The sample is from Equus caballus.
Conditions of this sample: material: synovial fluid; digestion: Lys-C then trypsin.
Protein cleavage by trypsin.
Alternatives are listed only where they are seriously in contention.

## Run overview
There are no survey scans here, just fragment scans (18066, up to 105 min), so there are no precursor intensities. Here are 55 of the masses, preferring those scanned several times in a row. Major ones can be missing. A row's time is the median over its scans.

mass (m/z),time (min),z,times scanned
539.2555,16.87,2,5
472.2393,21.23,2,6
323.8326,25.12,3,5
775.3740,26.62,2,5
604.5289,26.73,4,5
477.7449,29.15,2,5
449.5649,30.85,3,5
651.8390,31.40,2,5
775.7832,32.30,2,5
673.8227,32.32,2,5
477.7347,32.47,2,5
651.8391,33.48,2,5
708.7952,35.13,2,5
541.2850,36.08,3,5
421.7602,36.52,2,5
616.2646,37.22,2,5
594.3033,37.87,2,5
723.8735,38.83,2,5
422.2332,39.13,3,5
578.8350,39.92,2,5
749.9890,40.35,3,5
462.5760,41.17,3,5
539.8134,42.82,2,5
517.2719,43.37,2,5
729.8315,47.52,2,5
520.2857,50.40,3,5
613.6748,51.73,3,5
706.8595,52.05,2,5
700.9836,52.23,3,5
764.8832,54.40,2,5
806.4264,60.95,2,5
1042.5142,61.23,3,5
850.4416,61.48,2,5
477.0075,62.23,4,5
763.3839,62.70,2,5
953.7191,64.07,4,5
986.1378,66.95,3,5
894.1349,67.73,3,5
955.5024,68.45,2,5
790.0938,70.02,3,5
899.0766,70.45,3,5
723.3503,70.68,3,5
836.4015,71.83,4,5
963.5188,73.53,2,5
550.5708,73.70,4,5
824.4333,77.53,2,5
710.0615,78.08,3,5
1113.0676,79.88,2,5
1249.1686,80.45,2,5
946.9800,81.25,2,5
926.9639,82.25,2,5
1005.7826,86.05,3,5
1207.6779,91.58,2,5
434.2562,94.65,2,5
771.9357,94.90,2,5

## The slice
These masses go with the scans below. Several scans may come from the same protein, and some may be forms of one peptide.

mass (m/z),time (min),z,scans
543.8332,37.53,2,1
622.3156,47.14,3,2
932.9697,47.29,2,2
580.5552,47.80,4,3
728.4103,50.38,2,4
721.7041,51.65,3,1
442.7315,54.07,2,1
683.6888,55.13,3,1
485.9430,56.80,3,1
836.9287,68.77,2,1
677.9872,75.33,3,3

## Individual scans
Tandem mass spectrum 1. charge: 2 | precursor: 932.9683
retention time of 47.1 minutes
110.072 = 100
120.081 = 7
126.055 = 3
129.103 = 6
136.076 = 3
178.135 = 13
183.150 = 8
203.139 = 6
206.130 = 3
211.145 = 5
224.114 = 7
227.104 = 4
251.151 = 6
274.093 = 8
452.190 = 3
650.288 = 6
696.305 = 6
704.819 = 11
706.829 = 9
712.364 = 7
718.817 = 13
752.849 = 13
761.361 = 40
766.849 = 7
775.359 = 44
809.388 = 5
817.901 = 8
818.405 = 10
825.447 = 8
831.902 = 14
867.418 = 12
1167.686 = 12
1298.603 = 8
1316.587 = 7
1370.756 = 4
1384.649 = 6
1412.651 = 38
Best match: LPESERLPC[Carbamidomethyl]SENHLAL (99%)
From: Albumin (ALB, P35747)
What each peak is: 203.139: y2 | 211.145: b2 | 712.364: b6 | 825.447: b7 | 1298.603: b11 | 1412.651: b12 | 706.829: b12^2 | 775.359: b13^2 | 831.902: b14^2 | 867.418: b15^2 | 766.849: b13-17^2 | 183.150: a2 | 1384.649: a12 | 227.104: int. PE | 251.151: int. HL | 110.072: imm H

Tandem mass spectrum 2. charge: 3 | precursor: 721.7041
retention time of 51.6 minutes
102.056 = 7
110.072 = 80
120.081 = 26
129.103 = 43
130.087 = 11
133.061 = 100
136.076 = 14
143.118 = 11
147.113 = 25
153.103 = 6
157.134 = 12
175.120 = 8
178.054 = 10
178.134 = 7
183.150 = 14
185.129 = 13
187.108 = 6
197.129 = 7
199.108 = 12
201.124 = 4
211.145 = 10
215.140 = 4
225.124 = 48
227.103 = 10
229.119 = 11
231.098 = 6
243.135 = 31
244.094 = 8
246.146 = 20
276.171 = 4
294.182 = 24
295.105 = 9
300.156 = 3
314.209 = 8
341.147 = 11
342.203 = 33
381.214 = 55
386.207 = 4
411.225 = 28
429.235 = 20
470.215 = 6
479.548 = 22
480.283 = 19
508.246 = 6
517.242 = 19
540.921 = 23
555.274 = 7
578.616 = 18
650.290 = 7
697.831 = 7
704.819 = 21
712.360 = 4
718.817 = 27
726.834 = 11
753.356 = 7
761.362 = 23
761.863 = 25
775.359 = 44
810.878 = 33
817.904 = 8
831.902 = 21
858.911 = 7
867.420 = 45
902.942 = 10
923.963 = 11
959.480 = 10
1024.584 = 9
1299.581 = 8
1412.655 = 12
Compared with scan 1, this peptide measures about 298.17 Da heavier. Shared peaks include scan 1's b2, b6, b12, b13^2, b14^2 and b15^2.
Best match: LPESERLPC[Carbamidomethyl]SENHLALALN (99%)
From: Albumin (ALB, P35747)
What each peak is: 133.061: y1 | 246.146: y2 | 211.145: b2 | 712.360: b6 | 1412.655: b12 | 775.359: b13^2 | 831.902: b14^2 | 867.420: b15^2 | 923.963: b16^2 | 959.480: b17^2 | 229.119: y2-17 | 300.156: y3-17 | 697.831: b12-18^2 | 858.911: b15-17^2 | 183.150: a2 | 102.056: imm E | 110.072: imm H

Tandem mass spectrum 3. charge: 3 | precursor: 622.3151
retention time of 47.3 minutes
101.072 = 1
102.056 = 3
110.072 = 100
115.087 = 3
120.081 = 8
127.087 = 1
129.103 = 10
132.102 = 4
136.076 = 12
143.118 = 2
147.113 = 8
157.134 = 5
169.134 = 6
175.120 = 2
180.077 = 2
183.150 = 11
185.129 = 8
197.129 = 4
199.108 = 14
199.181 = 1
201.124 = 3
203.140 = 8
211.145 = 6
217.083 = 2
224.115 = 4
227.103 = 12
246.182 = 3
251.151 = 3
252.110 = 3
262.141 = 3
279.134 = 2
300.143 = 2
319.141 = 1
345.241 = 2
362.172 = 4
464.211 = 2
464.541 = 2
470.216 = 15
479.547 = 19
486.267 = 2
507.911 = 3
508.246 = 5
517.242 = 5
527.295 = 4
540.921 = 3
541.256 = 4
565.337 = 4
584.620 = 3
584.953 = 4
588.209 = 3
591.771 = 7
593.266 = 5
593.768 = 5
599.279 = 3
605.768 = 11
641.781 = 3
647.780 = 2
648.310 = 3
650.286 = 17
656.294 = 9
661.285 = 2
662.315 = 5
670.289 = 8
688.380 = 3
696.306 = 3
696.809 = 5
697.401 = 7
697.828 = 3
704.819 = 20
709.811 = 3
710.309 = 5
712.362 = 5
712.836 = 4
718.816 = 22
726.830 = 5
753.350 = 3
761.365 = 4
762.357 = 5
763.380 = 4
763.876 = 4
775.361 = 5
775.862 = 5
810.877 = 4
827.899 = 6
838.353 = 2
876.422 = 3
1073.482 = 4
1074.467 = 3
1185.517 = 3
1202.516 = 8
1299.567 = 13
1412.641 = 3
The same neutral mass as scan 1, at another charge and at about the same time. Recurring here: scan 1's b2, b6, b12, b13^2 and y2.
Best match: LPESERLPC[Carbamidomethyl]SENHLAL (95%)
From: Albumin (ALB, P35747)
What each peak is: 132.102: y1 | 203.140: y2 | 763.380: y13^2 | 827.899: y14^2 | 876.422: y15^2 | 584.620: y15^3 | 211.145: b2 | 712.362: b6 | 1412.641: b12 | 775.361: b13^2 | 185.129: y2-18 | 697.828: b12-18^2 | 183.150: a2 | 486.267: int. SERL | 588.209: int. PC[Carbamidomethyl]SEN | 599.279: int. PESER | 102.056: imm E | 110.072: imm H | 584.953: y15^3 isotope | 763.876: y13^2 isotope | 775.862: b13^2 isotope

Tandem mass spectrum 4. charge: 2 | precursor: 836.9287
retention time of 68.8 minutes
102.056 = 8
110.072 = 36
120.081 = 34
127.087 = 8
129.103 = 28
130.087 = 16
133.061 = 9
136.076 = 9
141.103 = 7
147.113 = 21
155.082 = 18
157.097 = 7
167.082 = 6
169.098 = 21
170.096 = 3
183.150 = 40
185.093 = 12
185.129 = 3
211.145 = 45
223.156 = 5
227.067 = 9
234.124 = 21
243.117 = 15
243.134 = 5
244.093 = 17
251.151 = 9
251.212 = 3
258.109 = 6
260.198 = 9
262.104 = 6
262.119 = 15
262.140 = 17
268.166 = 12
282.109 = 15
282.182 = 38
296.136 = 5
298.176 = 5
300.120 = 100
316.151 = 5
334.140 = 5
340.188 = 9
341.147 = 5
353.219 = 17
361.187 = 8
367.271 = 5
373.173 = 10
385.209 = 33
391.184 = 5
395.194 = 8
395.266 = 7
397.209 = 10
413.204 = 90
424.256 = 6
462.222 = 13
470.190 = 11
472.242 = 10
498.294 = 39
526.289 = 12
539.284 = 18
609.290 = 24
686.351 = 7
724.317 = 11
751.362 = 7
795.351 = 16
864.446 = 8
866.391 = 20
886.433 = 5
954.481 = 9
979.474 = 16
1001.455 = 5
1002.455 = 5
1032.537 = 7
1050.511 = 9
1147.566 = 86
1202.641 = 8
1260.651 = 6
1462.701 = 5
Best match: LPSDLPALAADFAEDK (99%)
From: Albumin (ALB, P35747)
What each peak is: 147.113: y1 | 262.140: y2 | 391.184: y3 | 462.222: y4 | 609.290: y5 | 724.317: y6 | 795.351: y7 | 866.391: y8 | 979.474: y9 | 1050.511: y10 | 1147.566: y11 | 1260.651: y12 | 1462.701: y14 | 211.145: b2 | 298.176: b3 | 413.204: b4 | 526.289: b5 | 129.103: y1-18 | 130.087: y1-17 | 373.173: y3-18 | 395.194: b4-18 | 183.150: a2 | 385.209: a4 | 498.294: a5 | 141.103: int. PA-28 | 157.097: int. PS-28 | 167.082: int. PS-18 | 169.098: int. PA | 185.093: int. PS | 185.129: int. AL | 258.109: int. AAD | 282.109: int. PSD-18 | 282.182: int. LPA | 300.120: int. PSD | 316.151: int. SDL | 334.140: int. ADF | 353.219: int. PALA | 395.266: int. LPAL | 397.209: int. DLPA | 424.256: int. PALAA | 539.284: int. PALAAD | 102.056: imm E | 120.081: imm F

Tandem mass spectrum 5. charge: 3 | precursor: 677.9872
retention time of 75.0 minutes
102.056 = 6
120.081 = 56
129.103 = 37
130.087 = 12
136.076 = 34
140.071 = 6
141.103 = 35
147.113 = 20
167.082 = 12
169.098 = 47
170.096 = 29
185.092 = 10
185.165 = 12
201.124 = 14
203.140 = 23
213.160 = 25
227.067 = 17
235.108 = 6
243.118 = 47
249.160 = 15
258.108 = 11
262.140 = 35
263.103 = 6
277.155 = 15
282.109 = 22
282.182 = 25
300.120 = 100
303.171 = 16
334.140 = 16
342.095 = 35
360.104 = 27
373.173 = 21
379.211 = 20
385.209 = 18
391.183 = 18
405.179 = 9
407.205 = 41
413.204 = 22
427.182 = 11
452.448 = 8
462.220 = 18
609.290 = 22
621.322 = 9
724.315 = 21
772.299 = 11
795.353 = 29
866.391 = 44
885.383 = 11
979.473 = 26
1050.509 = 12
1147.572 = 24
Relative to scan 4, this peptide measures about 359.10 Da heavier. Recurring here: scan 4's y4, y5, y6, y7, y8, y9, y10 and y11. Moved by the same mass: scan 4's b4 to 772.299 (b7 here), b5 to 885.383 (b8 here).
Best match: EDDLPSDLPALAADFAEDK (99%)
From: Albumin (ALB, P35747)
What each peak is: 147.113: y1 | 262.140: y2 | 391.183: y3 | 462.220: y4 | 609.290: y5 | 724.315: y6 | 795.353: y7 | 866.391: y8 | 979.473: y9 | 1050.509: y10 | 1147.572: y11 | 360.104: b3 | 772.299: b7 | 885.383: b8 | 129.103: y1-18 | 130.087: y1-17 | 373.173: y3-18 | 227.067: b2-18 | 342.095: b3-18 | 102.056: a1 | 258.108: int. AAD | 282.109: int. PSD-18 | 282.182: int. LPA | 300.120: int. PSD | 334.140: int. ADF | 405.179: int. AADF | 413.204: int. DLPS | 120.081: imm F

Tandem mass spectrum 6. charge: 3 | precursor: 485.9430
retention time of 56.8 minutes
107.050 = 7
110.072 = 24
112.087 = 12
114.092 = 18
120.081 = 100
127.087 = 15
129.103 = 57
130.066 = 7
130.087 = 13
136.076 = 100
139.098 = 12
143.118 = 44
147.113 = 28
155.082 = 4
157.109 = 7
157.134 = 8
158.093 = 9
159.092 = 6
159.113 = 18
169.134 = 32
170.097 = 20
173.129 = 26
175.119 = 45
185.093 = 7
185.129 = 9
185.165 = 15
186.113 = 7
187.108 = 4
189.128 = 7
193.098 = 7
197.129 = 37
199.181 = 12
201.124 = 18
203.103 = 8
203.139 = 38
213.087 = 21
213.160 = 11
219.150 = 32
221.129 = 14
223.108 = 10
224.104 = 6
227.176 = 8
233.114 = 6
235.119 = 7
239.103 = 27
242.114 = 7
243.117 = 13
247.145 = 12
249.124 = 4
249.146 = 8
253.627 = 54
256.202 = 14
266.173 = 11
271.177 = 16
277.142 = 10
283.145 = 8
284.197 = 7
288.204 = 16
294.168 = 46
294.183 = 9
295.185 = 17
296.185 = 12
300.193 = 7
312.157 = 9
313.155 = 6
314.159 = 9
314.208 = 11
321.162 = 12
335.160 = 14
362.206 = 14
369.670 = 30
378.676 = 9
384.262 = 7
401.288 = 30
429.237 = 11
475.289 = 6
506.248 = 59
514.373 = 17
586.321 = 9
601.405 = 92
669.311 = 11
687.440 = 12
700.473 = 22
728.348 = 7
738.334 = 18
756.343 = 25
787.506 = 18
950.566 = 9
Best match: RHPDYSVSLLLR (99%)
From: Albumin (ALB, P35747)
What each peak is: 175.119: y1 | 288.204: y2 | 401.288: y3 | 514.373: y4 | 601.405: y5 | 700.473: y6 | 787.506: y7 | 950.566: y8 | 294.168: b2 | 506.248: b4 | 253.627: b4^2 | 669.311: b5 | 335.160: b5^2 | 756.343: b6 | 378.676: b6^2 | 157.109: y1-18 | 158.093: y1-17 | 271.177: y2-17 | 384.262: y3-17 | 277.142: b2-17 | 187.108: b3-18^2 | 738.334: b6-18 | 369.670: b6-18^2 | 266.173: a2 | 728.348: a6 | 173.129: int. SL-28 | 185.093: int. PD-28 | 199.181: int. LL-28 | 201.124: int. SL | 213.087: int. PD | 227.176: int. LL | 235.119: int. HP | 300.193: int. VSL | 314.208: int. SLL | 110.072: imm H | 112.087: imm R-17 | 136.076: imm Y

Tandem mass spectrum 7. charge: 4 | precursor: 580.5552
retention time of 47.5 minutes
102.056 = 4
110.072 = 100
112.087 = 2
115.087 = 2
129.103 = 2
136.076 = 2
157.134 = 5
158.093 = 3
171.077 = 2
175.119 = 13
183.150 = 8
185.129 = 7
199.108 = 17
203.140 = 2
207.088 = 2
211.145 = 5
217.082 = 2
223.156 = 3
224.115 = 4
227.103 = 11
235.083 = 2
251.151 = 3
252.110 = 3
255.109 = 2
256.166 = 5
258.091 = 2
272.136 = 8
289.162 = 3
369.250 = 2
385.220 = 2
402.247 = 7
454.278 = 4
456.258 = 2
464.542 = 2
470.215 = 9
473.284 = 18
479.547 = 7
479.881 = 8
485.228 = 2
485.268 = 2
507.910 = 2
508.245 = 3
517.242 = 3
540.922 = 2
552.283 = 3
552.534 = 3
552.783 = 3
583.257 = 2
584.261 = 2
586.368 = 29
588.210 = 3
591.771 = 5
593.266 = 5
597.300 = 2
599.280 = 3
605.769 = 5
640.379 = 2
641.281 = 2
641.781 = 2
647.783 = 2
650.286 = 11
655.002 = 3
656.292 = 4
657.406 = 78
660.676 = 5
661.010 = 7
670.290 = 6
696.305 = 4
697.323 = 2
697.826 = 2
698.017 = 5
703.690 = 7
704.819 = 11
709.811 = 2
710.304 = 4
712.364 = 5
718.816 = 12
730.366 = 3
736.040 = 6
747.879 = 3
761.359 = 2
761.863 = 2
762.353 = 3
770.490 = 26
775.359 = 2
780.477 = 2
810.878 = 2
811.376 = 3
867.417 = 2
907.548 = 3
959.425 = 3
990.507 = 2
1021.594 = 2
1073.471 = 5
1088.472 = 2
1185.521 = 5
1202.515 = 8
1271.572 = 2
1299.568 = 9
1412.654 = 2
Relative to scan 2, the neutral mass is about 156.10 Da heavier. Recurring here: scan 2's b2, b6, b12, b13^2 and b15^2. Shifted by that mass: scan 2's y1 to 289.162 (y2 here), y2 to 402.247 (y3 here).
Best match: LPESERLPC[Carbamidomethyl]SENHLALALNR (99%)
From: Albumin (ALB, P35747)
What each peak is: 175.119: y1 | 289.162: y2 | 402.247: y3 | 473.284: y4 | 586.368: y5 | 657.406: y6 | 770.490: y7 | 907.548: y8 | 454.278: y8^2 | 1021.594: y9 | 747.879: y13^2 | 990.507: y17^2 | 660.676: y17^3 | 703.690: y18^3 | 736.040: y19^3 | 552.283: y19^4 | 211.145: b2 | 712.364: b6 | 1412.654: b12 | 775.359: b13^2 | 517.242: b13^3 | 867.417: b15^2 | 158.093: y1-17 | 272.136: y2-17 | 385.220: y3-17 | 456.258: y4-17 | 640.379: y6-17 | 697.826: b12-18^2 | 183.150: a2 | 157.134: int. LA-28 | 185.129: int. LA | 199.108: int. PE-28 | 217.082: int. ES | 223.156: int. HL-28 | 224.115: int. NH-28 | 227.103: int. PE | 251.151: int. HL | 252.110: int. NH | 256.166: int. ALA | 258.091: int. PC[Carbamidomethyl] | 369.250: int. LALA | 588.210: int. PC[Carbamidomethyl]SEN | 599.280: int. PESER | 102.056: imm E | 110.072: imm H | 112.087: imm R-17 | 552.534: y19^4 isotope | 552.783: y19^4 2nd isotope | 661.010: y17^3 isotope

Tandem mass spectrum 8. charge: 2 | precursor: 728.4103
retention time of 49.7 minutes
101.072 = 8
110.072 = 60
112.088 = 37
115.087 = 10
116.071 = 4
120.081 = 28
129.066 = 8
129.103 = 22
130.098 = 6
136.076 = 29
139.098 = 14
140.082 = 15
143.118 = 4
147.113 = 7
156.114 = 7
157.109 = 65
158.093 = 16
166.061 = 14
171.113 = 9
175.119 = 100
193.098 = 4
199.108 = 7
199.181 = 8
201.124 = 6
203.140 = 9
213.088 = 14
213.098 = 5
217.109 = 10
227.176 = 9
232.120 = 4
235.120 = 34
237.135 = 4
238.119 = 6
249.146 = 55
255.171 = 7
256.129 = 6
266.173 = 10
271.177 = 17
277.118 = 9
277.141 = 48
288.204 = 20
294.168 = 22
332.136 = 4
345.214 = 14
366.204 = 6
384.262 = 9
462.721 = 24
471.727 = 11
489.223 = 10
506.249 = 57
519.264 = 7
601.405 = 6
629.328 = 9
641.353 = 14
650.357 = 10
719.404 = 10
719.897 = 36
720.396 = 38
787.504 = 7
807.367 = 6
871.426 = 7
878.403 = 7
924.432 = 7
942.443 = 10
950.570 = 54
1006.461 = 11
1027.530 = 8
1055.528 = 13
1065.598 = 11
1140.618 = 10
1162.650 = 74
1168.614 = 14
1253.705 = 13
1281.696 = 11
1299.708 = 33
Same neutral mass as scan 6, at another charge, but 7 min earlier. Recurring here: scan 6's b2, b4, y1, y2, y5, y7 and y8.
Best match: RHPDYSVSLLLR (99%)
From: Albumin (ALB, P35747)
What each peak is: 175.119: y1 | 288.204: y2 | 601.405: y5 | 787.504: y7 | 950.570: y8 | 1065.598: y9 | 1162.650: y10 | 1299.708: y11 | 650.357: y11^2 | 294.168: b2 | 506.249: b4 | 942.443: b8 | 471.727: b8^2 | 1055.528: b9 | 1168.614: b10 | 1281.696: b11 | 641.353: b11^2 | 157.109: y1-18 | 158.093: y1-17 | 271.177: y2-17 | 384.262: y3-17 | 277.141: b2-17 | 489.223: b4-17 | 924.432: b8-18 | 462.721: b8-18^2 | 519.264: b9-18^2 | 266.173: a2 | 1027.530: a9 | 1140.618: a10 | 1253.705: a11 | 719.404: p-18^2 | 719.897: p-17^2 | 199.181: int. LL-28 | 201.124: int. SL | 213.088: int. PD | 227.176: int. LL | 235.120: int. HP | 110.072: imm H | 112.088: imm R-17 | 136.076: imm Y | 720.396: p-17^2 isotope

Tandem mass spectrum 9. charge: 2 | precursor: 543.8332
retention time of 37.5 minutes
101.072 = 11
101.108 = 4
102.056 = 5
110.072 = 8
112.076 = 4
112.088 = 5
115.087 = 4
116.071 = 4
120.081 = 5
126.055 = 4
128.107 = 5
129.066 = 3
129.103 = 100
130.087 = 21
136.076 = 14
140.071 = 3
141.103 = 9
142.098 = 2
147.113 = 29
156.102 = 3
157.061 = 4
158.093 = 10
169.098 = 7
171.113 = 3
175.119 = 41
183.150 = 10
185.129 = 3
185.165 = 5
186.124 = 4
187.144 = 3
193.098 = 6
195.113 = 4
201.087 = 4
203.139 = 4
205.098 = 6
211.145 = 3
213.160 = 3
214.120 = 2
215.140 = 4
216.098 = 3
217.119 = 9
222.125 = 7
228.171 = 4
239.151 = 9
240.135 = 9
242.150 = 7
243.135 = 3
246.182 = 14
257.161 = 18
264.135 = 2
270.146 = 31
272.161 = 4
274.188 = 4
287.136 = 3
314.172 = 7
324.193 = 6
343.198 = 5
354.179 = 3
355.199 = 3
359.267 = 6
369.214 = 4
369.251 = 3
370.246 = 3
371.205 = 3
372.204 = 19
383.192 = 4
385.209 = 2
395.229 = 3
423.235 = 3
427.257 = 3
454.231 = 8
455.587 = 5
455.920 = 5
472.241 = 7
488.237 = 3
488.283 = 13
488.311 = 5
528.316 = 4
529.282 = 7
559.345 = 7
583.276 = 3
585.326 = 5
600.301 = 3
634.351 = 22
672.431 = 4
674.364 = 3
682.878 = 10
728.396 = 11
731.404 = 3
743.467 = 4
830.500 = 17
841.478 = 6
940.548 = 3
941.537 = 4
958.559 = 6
Best match: KQSALAELVK (99%)
From: Albumin (ALB, P35747)
What each peak is: 147.113: y1 | 246.182: y2 | 359.267: y3 | 488.311: y4 | 559.345: y5 | 672.431: y6 | 743.467: y7 | 830.500: y8 | 958.559: y9 | 257.161: b2 | 528.316: b5 | 728.396: b7 | 841.478: b8 | 940.548: b9 | 129.103: y1-18 | 130.087: y1-17 | 228.171: y2-18 | 941.537: y9-17 | 239.151: b2-18 | 240.135: b2-17 | 101.108: a1 | 272.161: int. SAL | 287.136: int. QSA | 314.172: int. LAE | 343.198: int. SALA | 385.209: int. ALAE | 427.257: int. LAEL | 101.072: imm Q | 102.056: imm E

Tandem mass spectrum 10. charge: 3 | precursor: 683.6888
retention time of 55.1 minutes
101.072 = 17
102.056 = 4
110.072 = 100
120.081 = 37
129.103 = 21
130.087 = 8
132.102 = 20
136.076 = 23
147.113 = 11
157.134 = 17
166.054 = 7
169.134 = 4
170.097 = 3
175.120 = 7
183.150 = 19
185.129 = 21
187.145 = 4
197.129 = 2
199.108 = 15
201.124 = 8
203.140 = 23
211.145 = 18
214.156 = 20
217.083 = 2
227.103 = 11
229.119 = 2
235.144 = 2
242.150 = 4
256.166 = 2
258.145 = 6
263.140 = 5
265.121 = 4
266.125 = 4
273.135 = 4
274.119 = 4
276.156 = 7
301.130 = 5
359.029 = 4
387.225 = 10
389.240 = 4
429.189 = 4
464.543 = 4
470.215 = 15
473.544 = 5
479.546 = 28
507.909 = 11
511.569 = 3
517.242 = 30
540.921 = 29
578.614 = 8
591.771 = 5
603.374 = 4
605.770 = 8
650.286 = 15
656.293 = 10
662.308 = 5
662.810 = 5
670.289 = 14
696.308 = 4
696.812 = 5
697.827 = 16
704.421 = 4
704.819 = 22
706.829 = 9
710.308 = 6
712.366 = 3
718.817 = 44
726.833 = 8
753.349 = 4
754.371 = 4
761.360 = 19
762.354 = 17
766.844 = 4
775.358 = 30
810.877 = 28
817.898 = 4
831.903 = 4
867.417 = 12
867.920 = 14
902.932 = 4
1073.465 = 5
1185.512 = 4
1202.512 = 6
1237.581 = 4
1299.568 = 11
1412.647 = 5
Compared with scan 2, this peptide measures about 114.05 Da lighter. Shared peaks include that scan's b2, b6, b12, b13^2, b14^2 and b15^2. Shifted by that mass: that scan's y2 to 132.102 (y1 here).
Best match: LPESERLPC[Carbamidomethyl]SENHLALAL (90%)
From: Albumin (ALB, P35747)
What each peak is: 132.102: y1 | 203.140: y2 | 211.145: b2 | 712.366: b6 | 1412.647: b12 | 706.829: b12^2 | 775.358: b13^2 | 831.903: b14^2 | 867.417: b15^2 | 185.129: y2-18 | 697.827: b12-18^2 | 766.844: b13-17^2 | 183.150: a2 | 256.166: int. ALA | 102.056: imm E | 110.072: imm H | 867.920: b15^2 isotope

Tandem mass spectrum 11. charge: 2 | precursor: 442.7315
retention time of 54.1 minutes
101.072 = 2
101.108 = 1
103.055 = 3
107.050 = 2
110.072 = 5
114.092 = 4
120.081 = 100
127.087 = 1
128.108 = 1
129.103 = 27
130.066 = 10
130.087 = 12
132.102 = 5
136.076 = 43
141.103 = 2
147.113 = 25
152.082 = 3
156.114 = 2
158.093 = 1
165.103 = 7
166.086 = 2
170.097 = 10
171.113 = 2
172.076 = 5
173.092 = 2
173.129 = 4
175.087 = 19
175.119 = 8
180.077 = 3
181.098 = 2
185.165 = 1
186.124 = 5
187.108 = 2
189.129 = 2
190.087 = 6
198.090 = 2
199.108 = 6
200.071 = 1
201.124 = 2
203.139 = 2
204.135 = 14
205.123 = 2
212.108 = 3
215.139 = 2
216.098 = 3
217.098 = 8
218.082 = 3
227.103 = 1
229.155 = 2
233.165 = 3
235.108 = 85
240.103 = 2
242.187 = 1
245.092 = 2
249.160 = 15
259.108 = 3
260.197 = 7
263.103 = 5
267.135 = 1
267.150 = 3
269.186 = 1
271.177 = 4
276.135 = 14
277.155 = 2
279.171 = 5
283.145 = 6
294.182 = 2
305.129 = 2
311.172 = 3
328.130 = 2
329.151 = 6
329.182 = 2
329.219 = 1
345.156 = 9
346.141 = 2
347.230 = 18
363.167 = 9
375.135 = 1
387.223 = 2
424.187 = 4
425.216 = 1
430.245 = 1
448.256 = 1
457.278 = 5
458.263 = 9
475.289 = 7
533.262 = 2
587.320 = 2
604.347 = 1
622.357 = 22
Best match: DFFQSLK (99%)
From: Serpin family F member 2 (SERPINF2, A0A9L0TER8)
What each peak is: 147.113: y1 | 260.197: y2 | 347.230: y3 | 475.289: y4 | 622.357: y5 | 263.103: b2 | 129.103: y1-18 | 130.087: y1-17 | 242.187: y2-18 | 329.219: y3-18 | 457.278: y4-18 | 458.263: y4-17 | 604.347: y5-18 | 245.092: b2-18 | 235.108: a2 | 173.129: int. SL-28 | 201.124: int. SL | 216.098: int. QS | 276.135: int. FQ | 311.172: int. QSL-18 | 329.182: int. QSL | 345.156: int. FQS-18 | 363.167: int. FQS | 101.072: imm Q | 101.108: imm K | 120.081: imm F

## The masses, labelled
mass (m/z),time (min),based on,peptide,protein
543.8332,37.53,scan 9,KQSALAELVK,ALB
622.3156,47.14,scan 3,LPESERLPC[Carbamidomethyl]SENHLAL,ALB
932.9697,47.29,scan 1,LPESERLPC[Carbamidomethyl]SENHLAL,ALB
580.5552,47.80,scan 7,LPESERLPC[Carbamidomethyl]SENHLALALNR,ALB
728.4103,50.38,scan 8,RHPDYSVSLLLR,ALB
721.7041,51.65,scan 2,LPESERLPC[Carbamidomethyl]SENHLALALN,ALB
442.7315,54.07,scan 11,DFFQSLK,SERPINF2
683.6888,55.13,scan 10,LPESERLPC[Carbamidomethyl]SENHLALAL,ALB
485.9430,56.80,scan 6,RHPDYSVSLLLR,ALB
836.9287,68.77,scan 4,LPSDLPALAADFAEDK,ALB
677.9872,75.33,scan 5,EDDLPSDLPALAADFAEDK,ALB

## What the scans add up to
- Scans 1, 2, 3, 4, 5, 6, 7, 8, 9 and 10: 8 peptides of Albumin (ALB, P35747). These scans cover residues 318-336, 360-371, 463-482 and 548-557 of its 607 residues.